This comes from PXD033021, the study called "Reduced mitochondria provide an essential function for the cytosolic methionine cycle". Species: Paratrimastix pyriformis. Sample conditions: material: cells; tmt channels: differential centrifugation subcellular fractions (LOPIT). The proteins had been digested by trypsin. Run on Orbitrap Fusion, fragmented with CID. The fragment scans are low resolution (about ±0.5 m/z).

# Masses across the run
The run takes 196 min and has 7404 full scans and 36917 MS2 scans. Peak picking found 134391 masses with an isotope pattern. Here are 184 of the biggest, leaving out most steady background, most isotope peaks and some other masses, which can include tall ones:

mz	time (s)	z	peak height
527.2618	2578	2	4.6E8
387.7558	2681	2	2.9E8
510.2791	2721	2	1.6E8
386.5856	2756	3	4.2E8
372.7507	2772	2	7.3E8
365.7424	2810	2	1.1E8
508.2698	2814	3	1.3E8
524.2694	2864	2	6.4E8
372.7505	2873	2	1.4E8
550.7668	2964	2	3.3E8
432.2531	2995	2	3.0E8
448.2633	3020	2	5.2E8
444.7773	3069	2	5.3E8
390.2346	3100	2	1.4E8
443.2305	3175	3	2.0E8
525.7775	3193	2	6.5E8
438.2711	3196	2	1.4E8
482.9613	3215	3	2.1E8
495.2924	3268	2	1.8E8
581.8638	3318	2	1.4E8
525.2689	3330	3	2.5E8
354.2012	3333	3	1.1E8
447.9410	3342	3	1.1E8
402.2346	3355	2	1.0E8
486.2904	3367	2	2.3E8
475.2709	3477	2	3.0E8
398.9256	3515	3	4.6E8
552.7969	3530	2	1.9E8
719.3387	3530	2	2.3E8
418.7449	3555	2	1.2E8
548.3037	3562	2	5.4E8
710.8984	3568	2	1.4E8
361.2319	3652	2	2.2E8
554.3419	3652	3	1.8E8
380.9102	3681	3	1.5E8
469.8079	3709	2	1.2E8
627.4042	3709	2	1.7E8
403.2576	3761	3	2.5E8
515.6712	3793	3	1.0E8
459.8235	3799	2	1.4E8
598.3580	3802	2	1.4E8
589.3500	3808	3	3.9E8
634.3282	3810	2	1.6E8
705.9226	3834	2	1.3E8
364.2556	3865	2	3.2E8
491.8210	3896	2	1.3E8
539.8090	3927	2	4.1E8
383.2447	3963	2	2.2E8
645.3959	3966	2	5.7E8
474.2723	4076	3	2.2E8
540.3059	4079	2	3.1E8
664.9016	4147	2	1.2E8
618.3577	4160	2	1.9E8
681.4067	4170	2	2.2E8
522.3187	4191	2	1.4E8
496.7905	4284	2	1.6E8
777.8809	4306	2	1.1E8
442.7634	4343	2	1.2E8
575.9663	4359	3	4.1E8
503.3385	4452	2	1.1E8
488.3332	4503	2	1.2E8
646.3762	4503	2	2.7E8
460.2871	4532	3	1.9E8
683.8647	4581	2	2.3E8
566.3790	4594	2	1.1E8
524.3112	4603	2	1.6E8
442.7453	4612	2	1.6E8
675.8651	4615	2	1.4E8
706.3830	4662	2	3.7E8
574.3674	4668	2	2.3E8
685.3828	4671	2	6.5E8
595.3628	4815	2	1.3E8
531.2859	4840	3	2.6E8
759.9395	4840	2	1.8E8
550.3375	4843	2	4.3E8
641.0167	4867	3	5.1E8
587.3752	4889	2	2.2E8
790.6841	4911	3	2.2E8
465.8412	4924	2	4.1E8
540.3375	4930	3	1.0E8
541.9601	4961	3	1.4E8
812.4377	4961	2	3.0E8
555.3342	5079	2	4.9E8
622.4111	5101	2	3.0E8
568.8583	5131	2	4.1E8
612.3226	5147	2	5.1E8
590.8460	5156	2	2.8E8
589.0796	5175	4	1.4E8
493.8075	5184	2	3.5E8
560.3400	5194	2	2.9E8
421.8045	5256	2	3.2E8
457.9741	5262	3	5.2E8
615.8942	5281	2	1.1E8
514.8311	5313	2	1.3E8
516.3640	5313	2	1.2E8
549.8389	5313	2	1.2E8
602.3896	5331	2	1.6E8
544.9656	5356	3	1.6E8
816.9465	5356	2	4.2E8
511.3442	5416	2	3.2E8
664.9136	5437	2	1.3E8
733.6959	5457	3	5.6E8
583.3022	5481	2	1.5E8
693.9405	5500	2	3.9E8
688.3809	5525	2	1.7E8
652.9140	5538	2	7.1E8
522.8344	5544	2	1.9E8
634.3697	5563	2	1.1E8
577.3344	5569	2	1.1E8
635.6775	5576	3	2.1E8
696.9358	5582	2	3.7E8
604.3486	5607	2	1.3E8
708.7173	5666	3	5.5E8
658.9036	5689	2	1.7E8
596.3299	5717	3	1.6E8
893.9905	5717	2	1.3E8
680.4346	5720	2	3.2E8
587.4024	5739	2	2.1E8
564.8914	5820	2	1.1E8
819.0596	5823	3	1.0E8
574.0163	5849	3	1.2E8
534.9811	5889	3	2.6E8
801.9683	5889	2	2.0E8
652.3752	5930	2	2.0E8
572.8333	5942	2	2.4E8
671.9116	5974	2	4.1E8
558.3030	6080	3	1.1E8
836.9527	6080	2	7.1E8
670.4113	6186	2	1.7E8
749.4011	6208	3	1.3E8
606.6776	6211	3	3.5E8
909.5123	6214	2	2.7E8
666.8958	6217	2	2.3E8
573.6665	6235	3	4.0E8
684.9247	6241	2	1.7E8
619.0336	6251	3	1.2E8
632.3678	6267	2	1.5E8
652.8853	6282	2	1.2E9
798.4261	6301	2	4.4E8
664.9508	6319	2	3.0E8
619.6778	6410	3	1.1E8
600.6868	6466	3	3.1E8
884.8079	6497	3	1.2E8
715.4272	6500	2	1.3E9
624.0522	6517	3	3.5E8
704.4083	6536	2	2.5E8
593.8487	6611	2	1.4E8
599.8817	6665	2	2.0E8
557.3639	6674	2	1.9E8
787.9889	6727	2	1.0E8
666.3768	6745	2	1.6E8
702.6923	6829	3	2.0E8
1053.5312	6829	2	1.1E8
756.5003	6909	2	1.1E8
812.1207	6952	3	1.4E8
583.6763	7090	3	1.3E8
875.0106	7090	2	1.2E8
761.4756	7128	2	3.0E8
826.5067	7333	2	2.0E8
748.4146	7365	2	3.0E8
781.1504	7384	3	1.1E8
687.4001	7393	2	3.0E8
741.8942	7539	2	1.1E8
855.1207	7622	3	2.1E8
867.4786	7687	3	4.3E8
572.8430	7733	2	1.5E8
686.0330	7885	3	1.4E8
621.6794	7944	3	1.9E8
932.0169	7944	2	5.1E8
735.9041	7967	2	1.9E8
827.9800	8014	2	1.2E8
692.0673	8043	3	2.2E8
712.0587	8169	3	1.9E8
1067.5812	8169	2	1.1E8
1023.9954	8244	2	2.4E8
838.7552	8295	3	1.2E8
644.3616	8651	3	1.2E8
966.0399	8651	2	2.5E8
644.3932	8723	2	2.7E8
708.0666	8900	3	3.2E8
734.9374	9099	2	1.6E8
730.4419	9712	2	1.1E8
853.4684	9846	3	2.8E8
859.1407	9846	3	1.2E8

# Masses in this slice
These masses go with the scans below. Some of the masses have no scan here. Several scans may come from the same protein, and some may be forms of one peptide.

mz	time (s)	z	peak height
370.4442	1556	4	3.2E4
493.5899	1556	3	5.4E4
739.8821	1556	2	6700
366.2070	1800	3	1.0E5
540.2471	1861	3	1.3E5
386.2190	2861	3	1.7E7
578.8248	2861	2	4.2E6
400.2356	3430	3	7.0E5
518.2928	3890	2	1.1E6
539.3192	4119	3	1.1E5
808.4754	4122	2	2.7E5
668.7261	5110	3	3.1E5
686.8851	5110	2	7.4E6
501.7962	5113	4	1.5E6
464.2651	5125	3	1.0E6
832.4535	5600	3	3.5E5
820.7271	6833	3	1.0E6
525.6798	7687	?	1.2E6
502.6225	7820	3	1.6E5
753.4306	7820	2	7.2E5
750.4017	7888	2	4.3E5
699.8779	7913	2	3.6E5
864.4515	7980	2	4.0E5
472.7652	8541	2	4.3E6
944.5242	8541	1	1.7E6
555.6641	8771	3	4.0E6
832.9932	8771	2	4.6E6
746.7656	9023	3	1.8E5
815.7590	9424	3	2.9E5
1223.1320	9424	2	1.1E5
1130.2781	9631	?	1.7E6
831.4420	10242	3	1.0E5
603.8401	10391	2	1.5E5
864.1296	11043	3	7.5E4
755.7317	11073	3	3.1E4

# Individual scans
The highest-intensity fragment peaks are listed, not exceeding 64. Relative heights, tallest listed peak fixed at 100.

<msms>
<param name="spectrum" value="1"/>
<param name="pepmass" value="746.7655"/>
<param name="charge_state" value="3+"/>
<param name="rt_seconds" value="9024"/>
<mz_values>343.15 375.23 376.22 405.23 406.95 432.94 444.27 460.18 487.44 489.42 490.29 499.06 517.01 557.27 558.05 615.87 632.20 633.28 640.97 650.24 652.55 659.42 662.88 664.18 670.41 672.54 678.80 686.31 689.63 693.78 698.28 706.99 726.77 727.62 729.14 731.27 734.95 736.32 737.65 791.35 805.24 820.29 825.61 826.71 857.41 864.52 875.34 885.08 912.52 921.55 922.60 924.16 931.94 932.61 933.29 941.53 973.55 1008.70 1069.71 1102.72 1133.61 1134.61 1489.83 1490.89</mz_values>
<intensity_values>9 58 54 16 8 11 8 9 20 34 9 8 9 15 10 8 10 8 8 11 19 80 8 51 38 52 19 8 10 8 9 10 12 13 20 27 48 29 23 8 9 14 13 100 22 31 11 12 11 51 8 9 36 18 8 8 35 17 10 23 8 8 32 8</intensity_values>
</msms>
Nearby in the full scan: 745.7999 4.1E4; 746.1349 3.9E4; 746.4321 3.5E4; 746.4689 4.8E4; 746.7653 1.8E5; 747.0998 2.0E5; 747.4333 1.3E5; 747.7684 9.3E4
Leading candidate: (+229.16)-TLLIGVFEQSGDPYLK(+229.16) - confident, 99%
Source protein: Uncharacterized protein (PAPYR_165, A0ABQ8UV15)
Explained peaks: 826.71 (b6) | 659.42 (b10^2+) | 375.23 (y4^2+) | 921.55 (y6) | 670.41 (b4) | 931.94 (b15^2+) | 973.55 (b7) | 489.42 (y2) | 1489.83 (b12) | 864.52 (y5) | 1102.72 (b8) | 652.55 (y3 or b4-18) | 1008.70 (y7) | 557.27 (b3) | 727.62 (b5) | 875.34 (b14^2+) | 432.94 (y5^2+) | 706.99 (y10^2+) | 490.29 (y2 isotope) | 922.60 (y6 isotope) | 1490.89 (b12 isotope) | 444.27 (b2) | 615.87 (b9^2+)

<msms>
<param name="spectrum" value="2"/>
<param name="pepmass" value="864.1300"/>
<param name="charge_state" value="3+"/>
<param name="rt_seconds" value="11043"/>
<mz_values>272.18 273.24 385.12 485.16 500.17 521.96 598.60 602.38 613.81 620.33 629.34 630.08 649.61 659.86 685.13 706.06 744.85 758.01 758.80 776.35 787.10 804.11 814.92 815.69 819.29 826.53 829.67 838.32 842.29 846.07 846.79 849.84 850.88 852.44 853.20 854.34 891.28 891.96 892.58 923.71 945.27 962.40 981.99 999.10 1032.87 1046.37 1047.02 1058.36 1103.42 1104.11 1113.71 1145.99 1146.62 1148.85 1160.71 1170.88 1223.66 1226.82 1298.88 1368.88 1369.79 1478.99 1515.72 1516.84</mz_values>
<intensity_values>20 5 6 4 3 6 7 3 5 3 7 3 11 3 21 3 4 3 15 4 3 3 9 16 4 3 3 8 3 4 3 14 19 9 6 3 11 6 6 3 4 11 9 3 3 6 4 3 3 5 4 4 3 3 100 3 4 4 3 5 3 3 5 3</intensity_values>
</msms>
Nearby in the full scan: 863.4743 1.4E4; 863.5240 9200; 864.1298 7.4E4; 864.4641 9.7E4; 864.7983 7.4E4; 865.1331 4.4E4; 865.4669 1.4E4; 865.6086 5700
Leading candidate: (+229.16)-AAIIGSDQGALAAFLADFEDIPR - confident, 99%
Source protein: Uncharacterized protein (PAPYR_165, A0ABQ8UV15)
Explained peaks: 685.13 (b13^2+) | 272.18 (y2) | 850.88 (b16^2+) | 758.80 (b14^2+) | 649.61 (b12^2+) | 891.28 (y7) | 962.40 (y8) | 814.92 (b15^2+) | 981.99 (b18^2+) | 629.34 (y5) | 385.12 (y3) | 1368.88 (b13) | 1515.72 (b14) | 613.81 (b11^2+) | 1113.71 (b10) | 485.16 (b3) | 776.35 (y6) | 1226.82 (b11) | 1369.79 (b13 isotope) | 1516.84 (b14 isotope) | 500.17 (y4)

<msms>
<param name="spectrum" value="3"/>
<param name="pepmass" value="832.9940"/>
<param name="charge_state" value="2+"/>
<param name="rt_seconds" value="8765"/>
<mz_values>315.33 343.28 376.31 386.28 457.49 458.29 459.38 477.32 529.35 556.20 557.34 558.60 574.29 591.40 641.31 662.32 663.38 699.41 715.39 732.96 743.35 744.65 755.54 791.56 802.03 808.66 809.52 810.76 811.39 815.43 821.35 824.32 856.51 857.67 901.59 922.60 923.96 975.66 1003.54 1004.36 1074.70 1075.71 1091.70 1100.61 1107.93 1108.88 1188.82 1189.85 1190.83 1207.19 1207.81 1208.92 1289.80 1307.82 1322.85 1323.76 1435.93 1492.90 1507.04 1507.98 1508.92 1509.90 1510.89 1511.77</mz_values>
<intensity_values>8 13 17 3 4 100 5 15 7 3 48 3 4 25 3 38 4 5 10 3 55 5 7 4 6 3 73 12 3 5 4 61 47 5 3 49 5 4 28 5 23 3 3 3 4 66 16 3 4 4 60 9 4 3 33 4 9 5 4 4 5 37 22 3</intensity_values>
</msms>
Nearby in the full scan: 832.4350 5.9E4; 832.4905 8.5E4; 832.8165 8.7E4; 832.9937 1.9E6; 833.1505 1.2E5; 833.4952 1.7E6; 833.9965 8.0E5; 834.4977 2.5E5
Leading candidate: (+229.16)-IDVWLFANTK(+229.16) - confident, 99%
Source protein: Small nuclear ribonucleoprotein E (PAPYR_3546, A0ABQ8US44)
Explained peaks: 458.29 (b2) | 809.52 (y5) | 1108.88 (y7) | 824.32 (precursor-18^2+) | 1207.81 (y8) | 743.35 (b4) | 922.60 (y6) | 557.34 (b3) | 856.51 (b5) | 662.32 (y4) | 1322.85 (y9) | 1003.54 (b6) | 591.40 (y3) | 1074.70 (b7) | 376.31 (y1) | 1188.82 (b8) | 477.32 (y2) | 343.28 (b1) | 715.39 (a4) | 1208.92 (y8 isotope) | 315.33 (a1) | 529.35 (a3) | 1004.36 (b6 isotope) | 857.67 (b5 isotope) | 1289.80 (b9) | 975.66 (a6) | 663.38 (y4 isotope) | 574.29 (y3-17) | 1323.76 (y9 isotope) | 791.56 (y5-18) | 1091.70 (y7-17) | 1075.71 (b7 isotope)

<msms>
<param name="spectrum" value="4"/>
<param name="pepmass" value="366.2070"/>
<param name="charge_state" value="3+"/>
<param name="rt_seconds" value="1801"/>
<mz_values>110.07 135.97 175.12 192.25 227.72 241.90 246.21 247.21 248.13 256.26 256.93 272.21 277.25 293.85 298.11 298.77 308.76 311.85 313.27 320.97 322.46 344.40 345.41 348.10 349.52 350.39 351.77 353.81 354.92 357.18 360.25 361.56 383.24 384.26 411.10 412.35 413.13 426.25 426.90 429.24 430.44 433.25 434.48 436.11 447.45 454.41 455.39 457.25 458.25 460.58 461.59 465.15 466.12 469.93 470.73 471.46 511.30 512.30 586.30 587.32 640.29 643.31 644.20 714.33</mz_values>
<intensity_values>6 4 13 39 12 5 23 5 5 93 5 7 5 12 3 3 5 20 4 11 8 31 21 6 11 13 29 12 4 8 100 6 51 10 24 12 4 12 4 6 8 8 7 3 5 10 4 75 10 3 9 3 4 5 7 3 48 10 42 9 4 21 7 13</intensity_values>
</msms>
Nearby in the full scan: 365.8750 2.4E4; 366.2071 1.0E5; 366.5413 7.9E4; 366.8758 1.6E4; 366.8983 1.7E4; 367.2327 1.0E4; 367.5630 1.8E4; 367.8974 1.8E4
Leading candidate: (+229.16)-HSVSGQPR - tentative, 50%; else (+229.16)-PTSQAHAR - doubtful, 10%
More than one peptide fits the precursor and some of the fragments.
Source protein: Uncharacterized protein (PAPYR_5886, A0ABQ8UJE3), if the peptide is right
Explained peaks, assuming the first: 360.25 (precursor-18^3+) | 457.25 (y4) | 383.24 (y3-17) | 643.31 (y6) | 311.85 (b4-18^2+) | 175.12 (y1) | 426.25 (a2) | 227.72 (b2^2+) | 320.97 (b4^2+) | 349.52 (b5^2+) | 454.41 (b2) | 384.26 (y3-17 isotope) | 458.25 (y4 isotope) | 461.59 (b7^2+) | 272.21 (y2) | 644.20 (y6 isotope) | 110.07 (Imm-H) | 640.29 (b4) | 455.39 (b2 isotope)

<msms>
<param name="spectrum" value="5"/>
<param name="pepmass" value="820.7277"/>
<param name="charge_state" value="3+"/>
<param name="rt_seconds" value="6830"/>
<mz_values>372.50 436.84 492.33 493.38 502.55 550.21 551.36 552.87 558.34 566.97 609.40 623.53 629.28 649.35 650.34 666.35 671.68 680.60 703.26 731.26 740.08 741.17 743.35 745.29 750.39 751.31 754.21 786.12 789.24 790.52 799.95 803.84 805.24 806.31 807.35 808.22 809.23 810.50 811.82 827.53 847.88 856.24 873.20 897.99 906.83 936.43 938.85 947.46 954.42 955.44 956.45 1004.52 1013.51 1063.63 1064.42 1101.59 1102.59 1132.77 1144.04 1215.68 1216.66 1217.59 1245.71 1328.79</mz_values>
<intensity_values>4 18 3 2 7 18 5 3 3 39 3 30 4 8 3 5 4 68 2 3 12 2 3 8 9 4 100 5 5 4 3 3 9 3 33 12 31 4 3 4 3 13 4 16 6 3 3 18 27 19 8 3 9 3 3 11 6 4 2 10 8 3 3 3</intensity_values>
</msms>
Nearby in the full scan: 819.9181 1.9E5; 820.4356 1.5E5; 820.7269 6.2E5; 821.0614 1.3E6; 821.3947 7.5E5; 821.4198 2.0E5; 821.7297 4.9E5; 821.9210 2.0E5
Leading candidate: (+229.16)-VYHNEMELNFFGTVNTC(+57.02)R - confident, 99%
Source protein: 3-ketodihydrosphingosine reductase (PAPYR_7502, A0ABQ8UCV7)
Explained peaks: 754.21 (b10^2+) | 680.60 (b9^2+) | 566.97 (b7^2+) | 807.35 (y7) | 623.53 (b8^2+) | 954.42 (y8) | 955.44 (y8 isotope) | 436.84 (b5^2+) | 947.46 (b14-17^2+ or b14-18^2+) | 550.21 (y4) | 856.24 (b12^2+) | 808.22 (y7 isotope) | 1101.59 (y9) | 1215.68 (y10) | 750.39 (y6) | 1216.66 (y10 isotope) | 649.35 (y5) | 1102.59 (y9 isotope) | 827.53 (b11^2+) | 629.28 (b3) | 751.31 (y6 isotope) | 936.43 (y8-18) | 743.35 (b4) | 1328.79 (y11) | 1063.63 (b16^2+) | 650.34 (y5 isotope) | 492.33 (b2) | 1245.71 (b8)

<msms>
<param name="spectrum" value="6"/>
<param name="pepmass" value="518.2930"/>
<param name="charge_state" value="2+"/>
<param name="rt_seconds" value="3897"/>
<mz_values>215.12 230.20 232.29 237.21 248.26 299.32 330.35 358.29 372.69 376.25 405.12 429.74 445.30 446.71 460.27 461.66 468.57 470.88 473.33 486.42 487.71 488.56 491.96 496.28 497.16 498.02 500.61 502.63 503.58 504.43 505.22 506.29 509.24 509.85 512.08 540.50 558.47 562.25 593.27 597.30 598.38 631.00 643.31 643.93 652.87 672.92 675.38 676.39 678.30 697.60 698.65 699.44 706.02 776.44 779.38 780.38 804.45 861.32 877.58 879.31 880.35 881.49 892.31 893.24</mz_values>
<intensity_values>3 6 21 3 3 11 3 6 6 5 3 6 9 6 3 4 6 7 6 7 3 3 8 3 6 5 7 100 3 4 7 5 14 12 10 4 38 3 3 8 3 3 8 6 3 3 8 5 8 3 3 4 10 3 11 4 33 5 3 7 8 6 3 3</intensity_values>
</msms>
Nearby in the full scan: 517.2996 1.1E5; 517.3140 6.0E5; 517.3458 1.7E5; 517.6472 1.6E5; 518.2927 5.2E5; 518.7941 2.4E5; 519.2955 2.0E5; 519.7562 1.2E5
Leading candidate: (+229.16)-QFGLEGR - tentative, 60%
Source protein: Uncharacterized protein (PAPYR_8037, A0ABQ8UFK5), if the peptide is right
Explained peaks: 804.45 (b5) | 232.29 (y2) | 509.24 (precursor-18^2+) | 675.38 (b4) | 678.30 (y6) | 505.22 (b2) | 358.29 (b1) | 562.25 (b3) | 215.12 (y2-17) | 776.44 (a5)

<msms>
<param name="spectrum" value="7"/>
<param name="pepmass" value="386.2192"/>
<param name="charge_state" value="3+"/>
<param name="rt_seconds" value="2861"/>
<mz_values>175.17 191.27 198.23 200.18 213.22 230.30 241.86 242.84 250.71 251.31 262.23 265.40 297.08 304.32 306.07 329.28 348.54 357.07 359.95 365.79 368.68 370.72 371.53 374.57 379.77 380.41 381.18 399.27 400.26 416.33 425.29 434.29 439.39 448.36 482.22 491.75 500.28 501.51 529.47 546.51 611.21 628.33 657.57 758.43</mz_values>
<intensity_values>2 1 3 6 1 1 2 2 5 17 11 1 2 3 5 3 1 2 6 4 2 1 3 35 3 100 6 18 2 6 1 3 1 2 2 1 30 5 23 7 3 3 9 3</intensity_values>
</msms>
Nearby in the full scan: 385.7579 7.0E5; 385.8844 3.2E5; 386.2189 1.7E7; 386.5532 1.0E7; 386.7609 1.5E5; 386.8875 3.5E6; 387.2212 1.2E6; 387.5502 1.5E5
Leading candidate: (+229.16)-WLQTHSR - confident, 99%
Source protein: Small nuclear ribonucleoprotein E (PAPYR_3546, A0ABQ8US44)
Explained peaks: 500.28 (y4) | 529.47 (b2) | 399.27 (y3) | 262.23 (y2) | 657.57 (b3) | 200.18 (y3^2+) | 416.33 (b1) | 250.71 (y4^2+) | 758.43 (b4) | 379.77 (b4^2+) | 628.33 (y5) | 448.36 (b5^2+) | 400.26 (y3 isotope)

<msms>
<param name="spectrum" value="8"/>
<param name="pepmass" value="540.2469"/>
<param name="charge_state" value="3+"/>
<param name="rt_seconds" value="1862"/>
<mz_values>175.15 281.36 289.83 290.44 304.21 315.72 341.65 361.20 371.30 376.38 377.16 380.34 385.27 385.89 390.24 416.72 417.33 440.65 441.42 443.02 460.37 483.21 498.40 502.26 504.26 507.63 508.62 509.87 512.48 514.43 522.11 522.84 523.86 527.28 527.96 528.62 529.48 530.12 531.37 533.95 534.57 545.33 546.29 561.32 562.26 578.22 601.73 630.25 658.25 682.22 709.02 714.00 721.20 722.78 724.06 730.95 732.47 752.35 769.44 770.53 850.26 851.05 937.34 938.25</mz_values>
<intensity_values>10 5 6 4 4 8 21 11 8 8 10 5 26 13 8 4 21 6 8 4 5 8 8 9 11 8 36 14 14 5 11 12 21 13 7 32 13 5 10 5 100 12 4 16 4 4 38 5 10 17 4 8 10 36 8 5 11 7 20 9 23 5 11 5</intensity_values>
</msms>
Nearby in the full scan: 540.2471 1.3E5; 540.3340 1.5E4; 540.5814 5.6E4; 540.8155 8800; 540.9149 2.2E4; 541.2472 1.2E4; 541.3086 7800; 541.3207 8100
Leading candidate: (+229.16)-C(+57.02)GNC(+57.02)ESHQLER - confident, 99%
Source protein: MCM OB domain-containing protein (PAPYR_488, A0ABQ8UVM3)
Explained peaks: 534.57 (precursor-18^3+) | 601.73 (b8^2+) | 722.78 (b10^2+) | 528.62 (b7-18^2+) | 385.27 (y6^2+) | 850.26 (b5) | 417.33 (y3) | 341.65 (y5^2+) | 769.44 (y6) | 682.22 (y5) | 561.32 (b3) | 527.28 (y4-18) | 545.33 (y4) | 937.34 (b6) | 175.15 (y1) | 658.25 (b9^2+) | 721.20 (b4) | 770.53 (y6 isotope) | 714.00 (b10-18^2+) | 390.24 (b1) | 938.25 (b6 isotope) | 460.37 (b6-18^2+) | 304.21 (y2) | 562.26 (b3 isotope) | 416.72 (b5-18^2+) | 546.29 (y4 isotope)

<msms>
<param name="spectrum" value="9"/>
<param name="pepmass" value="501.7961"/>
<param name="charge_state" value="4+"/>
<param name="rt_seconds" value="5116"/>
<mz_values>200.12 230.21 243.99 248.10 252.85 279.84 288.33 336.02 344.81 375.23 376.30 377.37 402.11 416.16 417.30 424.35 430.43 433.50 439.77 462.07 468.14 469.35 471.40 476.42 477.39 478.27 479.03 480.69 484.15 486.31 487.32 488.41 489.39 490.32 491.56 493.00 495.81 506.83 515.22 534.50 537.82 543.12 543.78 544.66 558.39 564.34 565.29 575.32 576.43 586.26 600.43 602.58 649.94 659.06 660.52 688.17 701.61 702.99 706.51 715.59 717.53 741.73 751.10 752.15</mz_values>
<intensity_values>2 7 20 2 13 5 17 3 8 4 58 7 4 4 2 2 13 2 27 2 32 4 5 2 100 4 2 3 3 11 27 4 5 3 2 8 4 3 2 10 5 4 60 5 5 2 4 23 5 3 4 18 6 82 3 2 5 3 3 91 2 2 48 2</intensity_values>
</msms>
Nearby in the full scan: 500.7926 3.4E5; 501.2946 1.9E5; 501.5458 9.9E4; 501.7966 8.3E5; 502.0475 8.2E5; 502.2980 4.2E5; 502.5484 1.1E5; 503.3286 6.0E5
Leading candidate: (+229.16)-GLAESLHHELLAQK(+229.16) - confident, 99%
Source protein: 3-ketodihydrosphingosine reductase (PAPYR_7502, A0ABQ8UCV7)
Explained peaks: 477.39 (b11^3+) | 715.59 (b11^2+) | 659.06 (b10^2+) | 543.78 (b13^3+) | 376.30 (y1) | 751.10 (b12^2+) | 439.77 (b10^3+) | 487.32 (y2-17) | 575.32 (y3) | 602.58 (b9^2+) | 288.33 (y3^2+) | 252.85 (y2^2+) | 486.31 (y2-18) | 534.50 (y7^2+) | 344.81 (y4^2+) | 377.37 (y1 isotope) | 471.40 (b3) | 576.43 (y3 isotope) | 600.43 (b4) | 488.41 (y2-17 isotope)

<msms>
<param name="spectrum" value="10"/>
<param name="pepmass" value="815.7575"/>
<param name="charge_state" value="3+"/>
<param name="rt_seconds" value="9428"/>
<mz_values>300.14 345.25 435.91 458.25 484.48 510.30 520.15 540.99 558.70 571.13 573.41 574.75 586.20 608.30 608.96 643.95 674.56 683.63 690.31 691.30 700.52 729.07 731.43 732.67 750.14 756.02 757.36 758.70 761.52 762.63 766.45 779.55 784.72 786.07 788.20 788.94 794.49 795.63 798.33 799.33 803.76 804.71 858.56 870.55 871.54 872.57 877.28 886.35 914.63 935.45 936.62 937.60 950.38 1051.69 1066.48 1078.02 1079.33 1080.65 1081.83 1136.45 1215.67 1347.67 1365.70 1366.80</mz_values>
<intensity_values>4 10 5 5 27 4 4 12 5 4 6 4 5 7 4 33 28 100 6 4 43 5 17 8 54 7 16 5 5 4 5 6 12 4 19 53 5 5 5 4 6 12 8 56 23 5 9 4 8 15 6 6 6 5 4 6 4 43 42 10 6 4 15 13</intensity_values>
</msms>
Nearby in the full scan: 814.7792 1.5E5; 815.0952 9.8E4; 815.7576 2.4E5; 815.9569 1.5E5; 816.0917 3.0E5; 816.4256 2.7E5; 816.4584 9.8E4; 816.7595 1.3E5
Leading candidate: (+229.16)-VPDSELPLPSDMGFGTDLGLR - confident, 99%
Source protein: MCM OB domain-containing protein (PAPYR_488, A0ABQ8UVM3)
Explained peaks: 683.63 (y13^2+) | 870.55 (b6) | 1080.65 (b8) | 674.56 (y6 or y13-18^2+) | 484.48 (b7^2+) | 871.54 (b6 isotope) | 788.20 (y15^2+) | 731.43 (y7) | 757.36 (b5) | 1365.70 (y13) | 935.45 (y9) | 1366.80 (y13 isotope) | 784.72 (b13^2+) | 540.99 (b8^2+) | 345.25 (y3) | 1136.45 (b20^2+) | 756.02 (b12^2+) | 573.41 (y5) | 936.62 (y9 isotope) | 458.25 (y4) | 1066.48 (y10) | 1347.67 (y13-18)

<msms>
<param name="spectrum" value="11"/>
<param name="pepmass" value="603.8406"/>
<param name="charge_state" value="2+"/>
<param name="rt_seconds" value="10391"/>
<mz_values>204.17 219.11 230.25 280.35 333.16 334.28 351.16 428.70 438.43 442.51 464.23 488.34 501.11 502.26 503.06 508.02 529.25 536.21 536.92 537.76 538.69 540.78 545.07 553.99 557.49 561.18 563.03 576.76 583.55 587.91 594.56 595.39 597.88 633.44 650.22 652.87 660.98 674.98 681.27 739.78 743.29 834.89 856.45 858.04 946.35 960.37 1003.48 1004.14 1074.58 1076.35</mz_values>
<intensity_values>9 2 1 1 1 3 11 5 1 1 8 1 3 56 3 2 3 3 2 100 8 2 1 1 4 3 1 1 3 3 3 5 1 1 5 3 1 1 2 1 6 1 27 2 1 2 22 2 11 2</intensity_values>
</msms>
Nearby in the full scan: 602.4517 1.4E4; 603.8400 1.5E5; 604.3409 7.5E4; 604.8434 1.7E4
Compared with scan 3, the neutral mass is about 458.31 Da lighter. Shared peaks include that scan's b3, b4, b5, b6 and b7. Moved by the same mass: scan 3's y4 to 204.17 (y2 here), y5 to 351.16 (y3 here), y6 to 464.23 (y4 here), y7 to 650.22 (y5 here).
Leading candidate: (+229.16)-IDVWLFAN - confident, 99%
Source protein: Small nuclear ribonucleoprotein E (PAPYR_3546, A0ABQ8US44)
Explained peaks: 856.45 (b5) | 1003.48 (b6) | 351.16 (y3) | 1074.58 (b7) | 204.17 (y2) | 464.23 (y4) | 743.29 (b4) | 650.22 (y5) | 557.49 (b3) | 529.25 (a3)

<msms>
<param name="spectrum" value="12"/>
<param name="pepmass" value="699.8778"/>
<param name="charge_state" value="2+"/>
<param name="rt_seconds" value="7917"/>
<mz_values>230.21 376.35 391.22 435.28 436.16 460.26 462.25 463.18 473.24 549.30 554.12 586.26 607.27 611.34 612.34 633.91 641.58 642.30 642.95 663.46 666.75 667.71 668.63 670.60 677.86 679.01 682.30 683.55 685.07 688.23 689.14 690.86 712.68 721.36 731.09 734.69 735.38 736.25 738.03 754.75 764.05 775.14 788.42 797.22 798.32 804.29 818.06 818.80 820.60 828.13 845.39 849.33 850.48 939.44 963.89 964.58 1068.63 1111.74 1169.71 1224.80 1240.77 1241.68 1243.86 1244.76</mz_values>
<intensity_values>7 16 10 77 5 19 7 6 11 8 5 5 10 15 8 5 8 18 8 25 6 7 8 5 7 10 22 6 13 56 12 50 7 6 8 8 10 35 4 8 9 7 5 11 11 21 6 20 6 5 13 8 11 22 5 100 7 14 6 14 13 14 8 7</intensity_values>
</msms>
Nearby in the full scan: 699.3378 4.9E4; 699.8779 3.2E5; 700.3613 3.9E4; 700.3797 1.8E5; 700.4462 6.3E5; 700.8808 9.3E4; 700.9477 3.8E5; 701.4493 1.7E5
Leading candidate: (+229.16)-TEFELDFLR - confident, 99%
Source protein: 3-ketodihydrosphingosine reductase (PAPYR_7502, A0ABQ8UCV7)
Explained peaks: 964.58 (b6) | 435.28 (y3) | 690.86 (precursor-18^2+) | 736.25 (b4) | 663.46 (y5) | 939.44 (y7) | 460.26 (b2) | 1111.74 (b7) | 1224.80 (b8) | 607.27 (b3) | 849.33 (b5) | 1068.63 (y8) | 436.16 (y3 isotope)

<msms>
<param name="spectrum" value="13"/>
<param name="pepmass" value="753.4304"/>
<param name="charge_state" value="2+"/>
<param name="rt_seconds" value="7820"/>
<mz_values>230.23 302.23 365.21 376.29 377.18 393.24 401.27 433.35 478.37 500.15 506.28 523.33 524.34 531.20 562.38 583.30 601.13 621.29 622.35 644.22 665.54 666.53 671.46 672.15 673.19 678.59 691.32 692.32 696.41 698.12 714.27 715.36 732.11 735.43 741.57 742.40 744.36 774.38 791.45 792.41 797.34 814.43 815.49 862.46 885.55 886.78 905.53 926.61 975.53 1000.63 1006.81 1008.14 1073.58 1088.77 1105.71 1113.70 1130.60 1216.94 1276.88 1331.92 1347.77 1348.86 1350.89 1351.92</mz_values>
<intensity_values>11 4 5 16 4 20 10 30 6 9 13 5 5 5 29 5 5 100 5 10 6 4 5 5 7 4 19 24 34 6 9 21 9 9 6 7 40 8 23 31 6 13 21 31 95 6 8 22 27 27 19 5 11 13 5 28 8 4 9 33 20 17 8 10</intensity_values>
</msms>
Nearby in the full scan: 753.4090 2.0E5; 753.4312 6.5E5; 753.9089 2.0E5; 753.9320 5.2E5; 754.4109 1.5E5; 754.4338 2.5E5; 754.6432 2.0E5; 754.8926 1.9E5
Leading candidate: (+229.16)-YLDAVALLQDR - confident, 99%
Source protein: Uncharacterized protein (PAPYR_165, A0ABQ8UV15)
Explained peaks: 621.29 (b3) | 885.55 (y8) | 744.36 (precursor-18^2+) | 1331.92 (b10) | 862.46 (b6) | 1113.70 (y10) | 1000.63 (y9) | 975.53 (b7) | 692.32 (b4) | 791.45 (b5) | 715.36 (y6) | 393.24 (b1) | 1088.77 (b8) | 814.43 (y7) | 506.28 (b2) | 401.27 (y3-17) | 478.37 (a2) | 622.35 (b3 isotope) | 365.21 (a1) | 531.20 (y4)

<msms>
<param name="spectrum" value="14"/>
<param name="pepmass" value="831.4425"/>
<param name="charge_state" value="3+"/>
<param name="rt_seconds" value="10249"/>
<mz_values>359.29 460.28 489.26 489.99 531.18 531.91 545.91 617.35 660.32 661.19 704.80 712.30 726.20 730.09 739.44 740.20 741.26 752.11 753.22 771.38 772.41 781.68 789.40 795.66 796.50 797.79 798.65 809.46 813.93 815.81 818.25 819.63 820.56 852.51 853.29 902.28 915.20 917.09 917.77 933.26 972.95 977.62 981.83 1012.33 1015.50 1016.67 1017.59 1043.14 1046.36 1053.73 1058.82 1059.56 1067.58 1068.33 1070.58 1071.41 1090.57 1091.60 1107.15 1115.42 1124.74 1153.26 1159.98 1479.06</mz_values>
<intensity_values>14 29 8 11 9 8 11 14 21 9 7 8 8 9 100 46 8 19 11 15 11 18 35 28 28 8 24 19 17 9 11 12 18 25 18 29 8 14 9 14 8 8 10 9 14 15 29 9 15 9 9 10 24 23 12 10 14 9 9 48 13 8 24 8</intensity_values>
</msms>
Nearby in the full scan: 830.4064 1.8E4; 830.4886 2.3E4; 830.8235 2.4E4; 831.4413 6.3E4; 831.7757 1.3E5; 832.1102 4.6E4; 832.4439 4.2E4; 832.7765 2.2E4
Leading candidate: (+229.16)-MDLYGPALC(+57.02)QVLLEEATLAR - confident, 99%
Source protein: Uncharacterized protein (PAPYR_1337, A0ABQ8UUP0)
Explained peaks: 739.44 (b11^2+) | 1115.42 (b18-18^2+) | 789.40 (y7) | 902.28 (y8) | 460.28 (y4) | 852.51 (b13^2+) | 1067.58 (b17^2+) | 1159.98 (b19^2+) | 660.32 (y6) | 809.46 (b5) | 771.38 (y7-18) | 917.09 (b14^2+) | 359.29 (y3) | 1015.50 (y9) | 1090.57 (b8) | 981.83 (b15^2+) | 531.18 (y5) | 661.19 (y6 isotope) | 1091.60 (b8 isotope) | 977.62 (b7)

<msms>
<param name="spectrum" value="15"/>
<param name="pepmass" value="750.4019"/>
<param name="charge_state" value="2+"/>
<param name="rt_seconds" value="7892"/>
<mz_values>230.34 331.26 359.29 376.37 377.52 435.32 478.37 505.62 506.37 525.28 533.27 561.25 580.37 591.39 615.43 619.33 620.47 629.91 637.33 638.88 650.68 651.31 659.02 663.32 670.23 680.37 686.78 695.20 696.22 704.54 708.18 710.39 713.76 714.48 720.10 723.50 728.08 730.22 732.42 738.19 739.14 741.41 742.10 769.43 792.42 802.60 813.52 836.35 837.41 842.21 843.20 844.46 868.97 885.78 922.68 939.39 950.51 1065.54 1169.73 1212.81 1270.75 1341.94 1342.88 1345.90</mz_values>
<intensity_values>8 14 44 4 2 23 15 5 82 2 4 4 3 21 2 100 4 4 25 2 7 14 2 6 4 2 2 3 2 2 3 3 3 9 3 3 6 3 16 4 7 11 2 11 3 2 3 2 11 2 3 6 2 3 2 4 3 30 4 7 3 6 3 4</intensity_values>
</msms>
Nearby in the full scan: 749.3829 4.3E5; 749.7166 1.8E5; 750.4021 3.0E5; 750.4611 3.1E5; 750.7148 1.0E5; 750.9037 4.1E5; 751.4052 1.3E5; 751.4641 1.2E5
Against scan 12, this peptide measures about 101.05 Da heavier. The peaks in common include scan 12's y3 and y5. Shifted by that mass: that scan's b2 to 561.25 (b3 here), b4 to 837.41 (b5 here), b5 to 950.51 (b6 here), b6 to 1065.54 (b7 here), y8 to 1169.73 (y9 here).
Leading candidate: (+229.16)-TTEFELDFLR - confident, 99%
Source protein: 3-ketodihydrosphingosine reductase (PAPYR_7502, A0ABQ8UCV7)
Explained peaks: 1065.54 (b7) | 435.32 (y3) | 331.26 (b1) | 741.41 (precursor-18^2+) | 837.41 (b5) | 663.32 (y5) | 561.25 (b3) | 1169.73 (y9) | 792.42 (y6) | 950.51 (b6) | 680.37 (a4)

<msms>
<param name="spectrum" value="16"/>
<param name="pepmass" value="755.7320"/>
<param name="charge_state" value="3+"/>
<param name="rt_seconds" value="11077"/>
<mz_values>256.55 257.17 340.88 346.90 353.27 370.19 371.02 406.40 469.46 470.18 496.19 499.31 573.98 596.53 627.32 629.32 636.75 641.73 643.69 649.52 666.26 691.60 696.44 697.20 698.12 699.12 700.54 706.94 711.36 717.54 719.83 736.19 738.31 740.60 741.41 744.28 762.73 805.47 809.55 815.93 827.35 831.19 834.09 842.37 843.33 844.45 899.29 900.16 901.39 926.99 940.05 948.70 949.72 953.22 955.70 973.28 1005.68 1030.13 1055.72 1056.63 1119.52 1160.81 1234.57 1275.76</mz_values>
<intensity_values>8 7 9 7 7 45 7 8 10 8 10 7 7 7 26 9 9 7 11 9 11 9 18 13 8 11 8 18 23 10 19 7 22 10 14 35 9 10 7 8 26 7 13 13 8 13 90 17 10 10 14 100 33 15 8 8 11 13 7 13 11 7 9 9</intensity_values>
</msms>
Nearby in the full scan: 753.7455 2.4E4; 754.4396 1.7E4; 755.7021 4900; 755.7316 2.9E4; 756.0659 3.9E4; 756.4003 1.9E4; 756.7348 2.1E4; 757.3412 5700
Leading candidate: (+229.16)-IQGVLSGFDEYMNLVLTH - confident, 99%
Source protein: Small nuclear ribonucleoprotein E (PAPYR_3546, A0ABQ8US44)
Explained peaks: 948.70 (b15^2+) | 899.29 (b14^2+) | 370.19 (y3) | 627.32 (b4) | 827.35 (y7) | 719.83 (y12^2+ or b11^2+) | 696.44 (y6) | 842.37 (b13^2+) | 1119.52 (y9) | 1234.57 (y10) | 629.32 (b10-18^2+) | 691.60 (y11^2+) | 1275.76 (b10) | 371.02 (y3 isotope) | 257.17 (y2) | 1055.72 (b17^2+) | 809.55 (b6-18) | 573.98 (b9^2+)

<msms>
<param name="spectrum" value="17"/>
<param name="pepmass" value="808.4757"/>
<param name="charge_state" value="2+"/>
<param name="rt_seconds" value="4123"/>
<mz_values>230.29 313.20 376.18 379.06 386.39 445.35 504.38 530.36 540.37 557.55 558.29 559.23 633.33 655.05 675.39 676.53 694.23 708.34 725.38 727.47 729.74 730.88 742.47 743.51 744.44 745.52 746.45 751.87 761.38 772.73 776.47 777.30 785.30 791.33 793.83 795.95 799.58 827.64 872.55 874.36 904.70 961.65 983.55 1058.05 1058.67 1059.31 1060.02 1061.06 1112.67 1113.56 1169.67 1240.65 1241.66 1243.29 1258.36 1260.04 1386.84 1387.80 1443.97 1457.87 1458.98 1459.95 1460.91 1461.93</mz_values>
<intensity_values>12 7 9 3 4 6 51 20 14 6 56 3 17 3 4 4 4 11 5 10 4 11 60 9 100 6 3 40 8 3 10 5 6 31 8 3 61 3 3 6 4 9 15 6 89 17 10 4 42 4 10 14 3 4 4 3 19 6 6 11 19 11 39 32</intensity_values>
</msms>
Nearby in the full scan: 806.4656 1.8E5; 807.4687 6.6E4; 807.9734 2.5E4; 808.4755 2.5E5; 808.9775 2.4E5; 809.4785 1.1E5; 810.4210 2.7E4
Leading candidate: (+42.01)-ASK(+229.16)PSLQEGAK(+229.16) - confident, 99%
Source protein: Uncharacterized protein (PAPYR_8037, A0ABQ8UFK5)
Explained peaks: 744.44 (y5-17) | 1058.67 (y8) | 799.58 (precursor-18^2+) | 742.47 (b5) | 558.29 (b3) | 504.38 (y3) | 1112.67 (b8) | 751.87 (y10^2+) | 530.36 (a3) | 633.33 (y4) | 983.55 (b7) | 540.37 (b3-18) | 1240.65 (b10) | 708.34 (y9^2+) | 1169.67 (b9) | 376.18 (y1) | 743.51 (b5 isotope) | 961.65 (y7) | 761.38 (y5) | 745.52 (y5-17 isotope) | 725.38 (b5-17) | 1113.56 (b8 isotope) | 1241.66 (b10 isotope) | 559.23 (b3 isotope)

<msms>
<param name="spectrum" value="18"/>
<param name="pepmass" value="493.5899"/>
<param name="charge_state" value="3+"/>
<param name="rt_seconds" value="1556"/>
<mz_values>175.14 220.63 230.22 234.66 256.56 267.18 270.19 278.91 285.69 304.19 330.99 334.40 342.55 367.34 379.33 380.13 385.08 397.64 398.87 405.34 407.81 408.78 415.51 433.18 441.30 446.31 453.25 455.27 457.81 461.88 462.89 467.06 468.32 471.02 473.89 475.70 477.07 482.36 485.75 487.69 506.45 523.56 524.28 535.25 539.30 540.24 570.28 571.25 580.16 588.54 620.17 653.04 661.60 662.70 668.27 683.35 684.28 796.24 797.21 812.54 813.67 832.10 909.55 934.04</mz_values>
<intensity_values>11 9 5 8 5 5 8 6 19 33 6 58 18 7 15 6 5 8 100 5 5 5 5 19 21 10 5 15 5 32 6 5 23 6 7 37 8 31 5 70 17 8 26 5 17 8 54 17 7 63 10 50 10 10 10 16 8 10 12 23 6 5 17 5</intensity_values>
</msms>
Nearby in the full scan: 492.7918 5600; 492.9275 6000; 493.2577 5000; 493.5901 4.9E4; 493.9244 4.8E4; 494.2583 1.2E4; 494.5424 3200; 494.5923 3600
Leading candidate: (+229.16)-THAQEIHEER - confident, 99%
Source protein: Small nuclear ribonucleoprotein E (PAPYR_3546, A0ABQ8US44)
Explained peaks: 398.87 (b5^2+) | 487.69 (precursor-18^3+) | 588.54 (b8^2+) | 334.40 (b4^2+) | 570.28 (y4) | 653.04 (b9^2+) | 304.19 (y2) | 461.88 (y7-18^2+) | 524.28 (b7^2+) | 812.54 (y6) | 468.32 (b2) | 433.18 (y3) | 285.69 (y4^2+) | 342.55 (y5^2+) | 571.25 (y4 isotope) | 506.45 (y8^2+) | 909.55 (b6) | 539.30 (b3) | 683.35 (y5) | 455.27 (b6^2+) | 175.14 (y1) | 446.31 (b6-18^2+) | 270.19 (b3^2+) | 684.28 (y5 isotope) | 234.66 (b2^2+) | 540.24 (b3 isotope) | 813.67 (y6 isotope)

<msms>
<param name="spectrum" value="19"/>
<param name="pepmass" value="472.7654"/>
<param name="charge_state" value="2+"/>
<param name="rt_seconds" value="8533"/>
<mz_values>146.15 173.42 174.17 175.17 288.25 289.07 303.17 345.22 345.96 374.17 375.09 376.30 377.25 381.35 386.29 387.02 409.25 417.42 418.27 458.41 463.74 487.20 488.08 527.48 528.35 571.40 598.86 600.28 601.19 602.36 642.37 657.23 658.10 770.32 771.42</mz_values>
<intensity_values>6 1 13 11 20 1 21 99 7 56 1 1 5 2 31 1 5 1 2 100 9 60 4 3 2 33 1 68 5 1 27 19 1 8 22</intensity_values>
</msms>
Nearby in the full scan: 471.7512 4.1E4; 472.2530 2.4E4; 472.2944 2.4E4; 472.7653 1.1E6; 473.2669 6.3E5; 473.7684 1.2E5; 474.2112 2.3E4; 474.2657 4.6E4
Leading candidate: (+42.01)-MEAIIGLR - confident, 99%
Source protein: Proteasome subunit beta (PAPYR_10881, A0ABQ8UAQ3)
Explained peaks: 458.41 (y4) | 345.22 (y3) | 600.28 (b5) | 487.20 (b4) | 374.17 (b3) | 571.40 (y5) | 386.29 (y7^2+) | 642.37 (y6) | 771.42 (y7) | 303.17 (b2) | 288.25 (y2) | 657.23 (b6) | 174.17 (b1) | 175.17 (y1) | 463.74 (precursor-18^2+) | 770.32 (b7) | 146.15 (a1) | 601.19 (b5 isotope) | 377.25 (y7-18^2+) | 488.08 (b4 isotope) | 658.10 (b6 isotope) | 375.09 (b3 isotope)

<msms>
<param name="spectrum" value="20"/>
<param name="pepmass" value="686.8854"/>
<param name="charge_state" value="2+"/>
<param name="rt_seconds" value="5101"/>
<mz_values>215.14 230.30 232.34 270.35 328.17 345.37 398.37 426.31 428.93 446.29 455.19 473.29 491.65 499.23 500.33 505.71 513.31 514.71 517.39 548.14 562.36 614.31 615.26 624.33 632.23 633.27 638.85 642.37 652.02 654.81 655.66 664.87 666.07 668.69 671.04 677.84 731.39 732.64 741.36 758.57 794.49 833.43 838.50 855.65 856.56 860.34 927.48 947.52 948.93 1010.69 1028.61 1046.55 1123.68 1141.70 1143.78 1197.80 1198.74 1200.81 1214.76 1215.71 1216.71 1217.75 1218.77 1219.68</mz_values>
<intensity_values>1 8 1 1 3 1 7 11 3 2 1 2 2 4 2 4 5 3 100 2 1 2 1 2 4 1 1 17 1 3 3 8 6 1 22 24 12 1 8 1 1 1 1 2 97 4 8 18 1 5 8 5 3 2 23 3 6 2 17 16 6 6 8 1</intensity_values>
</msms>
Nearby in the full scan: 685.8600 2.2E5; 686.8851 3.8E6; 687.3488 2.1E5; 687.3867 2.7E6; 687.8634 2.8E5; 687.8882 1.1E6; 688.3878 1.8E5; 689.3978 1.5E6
Leading candidate: (+229.16)-PVSEVDATLGR - confident, 99%
Source protein: 3-ketodihydrosphingosine reductase (PAPYR_7502, A0ABQ8UCV7)
Explained peaks: 517.39 (y5) | 856.56 (b6) | 677.84 (precursor-18^2+) | 947.52 (y9) | 642.37 (b4) | 731.39 (y7) | 426.31 (b2) | 1028.61 (b8) | 741.36 (b5) | 927.48 (b7) | 398.37 (a2) | 1198.74 (b10) | 1010.69 (b8-18) | 1046.55 (y10) | 513.31 (b3) | 860.34 (y8) | 632.23 (y6) | 499.23 (y5-18) | 328.17 (y3-17) | 1123.68 (b9-18) | 446.29 (y4) | 624.33 (b4-18) | 633.27 (y6 isotope) | 838.50 (b6-18)

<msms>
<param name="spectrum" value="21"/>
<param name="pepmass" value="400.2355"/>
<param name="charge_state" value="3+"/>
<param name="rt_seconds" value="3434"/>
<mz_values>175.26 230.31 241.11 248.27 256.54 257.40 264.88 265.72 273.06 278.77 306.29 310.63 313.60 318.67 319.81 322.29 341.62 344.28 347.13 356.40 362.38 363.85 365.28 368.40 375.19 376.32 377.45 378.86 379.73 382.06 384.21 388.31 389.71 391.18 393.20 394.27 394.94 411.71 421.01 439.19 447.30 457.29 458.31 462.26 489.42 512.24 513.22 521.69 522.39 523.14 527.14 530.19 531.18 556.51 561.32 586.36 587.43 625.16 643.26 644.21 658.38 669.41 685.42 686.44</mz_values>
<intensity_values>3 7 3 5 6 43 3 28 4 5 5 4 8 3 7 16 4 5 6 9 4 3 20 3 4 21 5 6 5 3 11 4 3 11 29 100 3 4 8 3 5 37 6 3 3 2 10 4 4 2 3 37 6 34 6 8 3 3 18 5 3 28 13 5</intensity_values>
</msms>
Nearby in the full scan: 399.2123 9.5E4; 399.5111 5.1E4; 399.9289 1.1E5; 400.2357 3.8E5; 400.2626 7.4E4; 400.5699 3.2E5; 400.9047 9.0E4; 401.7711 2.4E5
Leading candidate: (+229.16)-NIVLHSMR - confident, 99%
Source protein: Proteasome subunit beta (PAPYR_10881, A0ABQ8UAQ3)
Explained peaks: 394.27 (precursor-18^3+) | 530.19 (y4) | 457.29 (b2) | 556.51 (b3) | 393.20 (y3) | 669.41 (b4) | 265.72 (y4^2+) | 643.26 (y5) | 322.29 (y5^2+) | 513.22 (y4-17 or b7^2+) | 531.18 (y4 isotope) | 458.31 (b2 isotope) | 344.28 (b1) | 644.21 (y5 isotope) | 375.19 (y3-18)

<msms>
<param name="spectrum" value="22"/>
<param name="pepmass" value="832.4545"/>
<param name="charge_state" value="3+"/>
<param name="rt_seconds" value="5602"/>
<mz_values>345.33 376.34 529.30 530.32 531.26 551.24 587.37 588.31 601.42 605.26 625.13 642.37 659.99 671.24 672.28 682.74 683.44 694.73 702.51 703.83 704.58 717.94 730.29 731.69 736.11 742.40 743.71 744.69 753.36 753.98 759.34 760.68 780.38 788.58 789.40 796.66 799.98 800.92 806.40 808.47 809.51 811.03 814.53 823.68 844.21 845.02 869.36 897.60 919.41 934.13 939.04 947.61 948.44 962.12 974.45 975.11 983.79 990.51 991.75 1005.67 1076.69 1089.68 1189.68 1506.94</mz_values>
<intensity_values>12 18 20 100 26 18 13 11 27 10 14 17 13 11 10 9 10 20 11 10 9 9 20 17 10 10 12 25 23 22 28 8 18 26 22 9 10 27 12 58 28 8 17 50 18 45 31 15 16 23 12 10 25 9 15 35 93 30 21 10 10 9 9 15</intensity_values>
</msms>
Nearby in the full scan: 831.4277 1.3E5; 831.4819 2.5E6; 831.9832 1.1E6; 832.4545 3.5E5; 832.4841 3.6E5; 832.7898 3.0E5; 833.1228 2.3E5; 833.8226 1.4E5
Leading candidate: (+229.16)-EIQAHPPVFGTVAC(+57.02)GTAPGK(+229.16) - confident, 99%
Source protein: Appr-1-p processing protein (PAPYR_2393, A0ABQ8UTD7)
Explained peaks: 530.32 (y3) | 983.79 (b17^2+) | 808.47 (b5) | 869.36 (b14^2+) | 990.51 (y8) | 809.51 (b5 isotope) | 759.34 (y6) | 601.42 (y4) | 531.26 (y3 isotope) | 948.44 (y17^2+ or b16^2+) | 753.36 (b12^2+) | 551.24 (b8^2+) | 376.34 (y1) | 919.41 (y7) | 974.45 (b17-18^2+ or a7) | 897.60 (b15^2+) | 625.13 (b9^2+) | 939.04 (b16-18^2+) | 671.24 (b4) | 702.51 (y5) | 703.83 (b11^2+) | 742.40 (y6-17) | 1089.68 (y9)

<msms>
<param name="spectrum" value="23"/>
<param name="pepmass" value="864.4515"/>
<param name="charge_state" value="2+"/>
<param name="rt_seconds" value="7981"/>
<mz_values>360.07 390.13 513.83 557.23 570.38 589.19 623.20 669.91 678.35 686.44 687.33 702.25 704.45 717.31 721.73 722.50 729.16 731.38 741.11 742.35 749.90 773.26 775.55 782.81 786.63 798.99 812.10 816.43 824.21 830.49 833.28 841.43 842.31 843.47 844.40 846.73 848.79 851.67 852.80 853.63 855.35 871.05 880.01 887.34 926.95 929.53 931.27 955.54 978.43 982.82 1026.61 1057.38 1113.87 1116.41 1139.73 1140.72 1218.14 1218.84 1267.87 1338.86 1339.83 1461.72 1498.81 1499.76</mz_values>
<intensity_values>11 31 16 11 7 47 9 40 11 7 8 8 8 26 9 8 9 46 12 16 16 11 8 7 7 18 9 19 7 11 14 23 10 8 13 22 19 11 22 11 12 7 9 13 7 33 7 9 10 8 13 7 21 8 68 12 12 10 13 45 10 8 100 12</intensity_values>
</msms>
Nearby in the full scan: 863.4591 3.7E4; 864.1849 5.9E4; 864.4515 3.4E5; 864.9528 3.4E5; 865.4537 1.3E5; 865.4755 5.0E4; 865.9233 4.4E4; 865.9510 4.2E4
Leading candidate: (+229.16)-DIANVVNAIQAC(+57.02)PN - confident, 99%
Source protein: Uncharacterized protein (PAPYR_165, A0ABQ8UV15)
Explained peaks: 1498.81 (b12) | 1139.73 (b9) | 589.19 (y5) | 1338.86 (b11) | 390.13 (y3) | 841.43 (b6) | 742.35 (b5) | 1026.61 (b8) | 887.34 (y8) | 1267.87 (b10) | 855.35 (precursor-18^2+) | 1499.76 (b12 isotope) | 1140.72 (b9 isotope) | 773.26 (y7) | 1339.83 (b11 isotope) | 842.31 (b6 isotope) | 955.54 (b7) | 702.25 (y6)

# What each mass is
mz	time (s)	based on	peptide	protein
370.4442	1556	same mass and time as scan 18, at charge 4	(+229.16)-THAQEIHEER	Small nuclear ribonucleoprotein E (A0ABQ8US44)
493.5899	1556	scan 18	(+229.16)-THAQEIHEER	Small nuclear ribonucleoprotein E (A0ABQ8US44)
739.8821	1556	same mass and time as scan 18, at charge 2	(+229.16)-THAQEIHEER	Small nuclear ribonucleoprotein E (A0ABQ8US44)
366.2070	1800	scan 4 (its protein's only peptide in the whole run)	(+229.16)-HSVSGQPR (only a guess)	Uncharacterized protein (A0ABQ8UJE3), if the peptide is right (rests on one peptide)
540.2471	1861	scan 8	(+229.16)-C(+57.02)GNC(+57.02)ESHQLER	MCM OB domain-containing protein (A0ABQ8UVM3)
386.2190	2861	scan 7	(+229.16)-WLQTHSR	Small nuclear ribonucleoprotein E (A0ABQ8US44)
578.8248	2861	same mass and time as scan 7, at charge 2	(+229.16)-WLQTHSR	Small nuclear ribonucleoprotein E (A0ABQ8US44)
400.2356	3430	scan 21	(+229.16)-NIVLHSMR	Proteasome subunit beta (A0ABQ8UAQ3)
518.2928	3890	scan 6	(+229.16)-QFGLEGR (uncertain)	Uncharacterized protein (A0ABQ8UFK5), if the peptide is right
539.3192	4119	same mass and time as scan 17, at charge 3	(+42.01)-ASK(+229.16)PSLQEGAK(+229.16)	Uncharacterized protein (A0ABQ8UFK5)
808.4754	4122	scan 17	(+42.01)-ASK(+229.16)PSLQEGAK(+229.16)	Uncharacterized protein (A0ABQ8UFK5)
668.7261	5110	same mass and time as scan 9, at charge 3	(+229.16)-GLAESLHHELLAQK(+229.16)	3-ketodihydrosphingosine reductase (A0ABQ8UCV7)
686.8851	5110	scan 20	(+229.16)-PVSEVDATLGR	3-ketodihydrosphingosine reductase (A0ABQ8UCV7)
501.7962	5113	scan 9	(+229.16)-GLAESLHHELLAQK(+229.16)	3-ketodihydrosphingosine reductase (A0ABQ8UCV7)
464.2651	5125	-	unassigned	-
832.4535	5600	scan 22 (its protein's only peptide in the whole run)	(+229.16)-EIQAHPPVFGTVAC(+57.02)GTAPGK(+229.16)	Appr-1-p processing protein (A0ABQ8UTD7) (rests on one peptide)
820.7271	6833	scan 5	(+229.16)-VYHNEMELNFFGTVNTC(+57.02)R	3-ketodihydrosphingosine reductase (A0ABQ8UCV7)
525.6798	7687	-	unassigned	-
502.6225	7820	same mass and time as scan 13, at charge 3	(+229.16)-YLDAVALLQDR	Uncharacterized protein (A0ABQ8UV15)
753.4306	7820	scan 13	(+229.16)-YLDAVALLQDR	Uncharacterized protein (A0ABQ8UV15)
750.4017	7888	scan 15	(+229.16)-TTEFELDFLR	3-ketodihydrosphingosine reductase (A0ABQ8UCV7)
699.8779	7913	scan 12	(+229.16)-TEFELDFLR	3-ketodihydrosphingosine reductase (A0ABQ8UCV7)
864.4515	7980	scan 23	(+229.16)-DIANVVNAIQAC(+57.02)PN	Uncharacterized protein (A0ABQ8UV15)
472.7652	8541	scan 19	(+42.01)-MEAIIGLR	Proteasome subunit beta (A0ABQ8UAQ3)
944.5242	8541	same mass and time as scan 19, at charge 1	(+42.01)-MEAIIGLR	Proteasome subunit beta (A0ABQ8UAQ3)
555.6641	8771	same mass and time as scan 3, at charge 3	(+229.16)-IDVWLFANTK(+229.16)	Small nuclear ribonucleoprotein E (A0ABQ8US44)
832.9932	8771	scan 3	(+229.16)-IDVWLFANTK(+229.16)	Small nuclear ribonucleoprotein E (A0ABQ8US44)
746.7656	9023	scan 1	(+229.16)-TLLIGVFEQSGDPYLK(+229.16)	Uncharacterized protein (A0ABQ8UV15)
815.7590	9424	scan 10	(+229.16)-VPDSELPLPSDMGFGTDLGLR	MCM OB domain-containing protein (A0ABQ8UVM3)
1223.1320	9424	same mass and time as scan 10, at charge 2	(+229.16)-VPDSELPLPSDMGFGTDLGLR	MCM OB domain-containing protein (A0ABQ8UVM3)
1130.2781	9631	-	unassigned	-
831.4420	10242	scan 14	(+229.16)-MDLYGPALC(+57.02)QVLLEEATLAR	Uncharacterized protein (A0ABQ8UUP0)
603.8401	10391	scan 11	(+229.16)-IDVWLFAN	Small nuclear ribonucleoprotein E (A0ABQ8US44)
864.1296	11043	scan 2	(+229.16)-AAIIGSDQGALAAFLADFEDIPR	Uncharacterized protein (A0ABQ8UV15)
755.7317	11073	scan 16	(+229.16)-IQGVLSGFDEYMNLVLTH	Small nuclear ribonucleoprotein E (A0ABQ8US44)

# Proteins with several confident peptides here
- Scans 1, 2, 13 and 23: 4 peptides of Uncharacterized protein (PAPYR_165, A0ABQ8UV15). These scans cover residues 55-84, 234-256 and 915-925 of its 1027 residues.
- Scans 3, 7, 11, 16 and 18: 5 peptides of Small nuclear ribonucleoprotein E (PAPYR_3546, A0ABQ8US44). These scans cover residues 11-27 and 30-55 of its 83 residues.
- Scans 5, 9, 12, 15 and 20: 5 peptides of 3-ketodihydrosphingosine reductase (PAPYR_7502, A0ABQ8UCV7). These scans cover residues 258-275, 285-295, 325-338 and 396-405 of its 477 residues.
- Scans 8 and 10: 2 peptides of MCM OB domain-containing protein (PAPYR_488, A0ABQ8UVM3). These scans cover residues 12-32 and 267-277 of its 442 residues.
- Scans 19 and 21: 2 peptides of Proteasome subunit beta (PAPYR_10881, A0ABQ8UAQ3). These scans cover residues 1-8 and 63-70 of its 199 residues.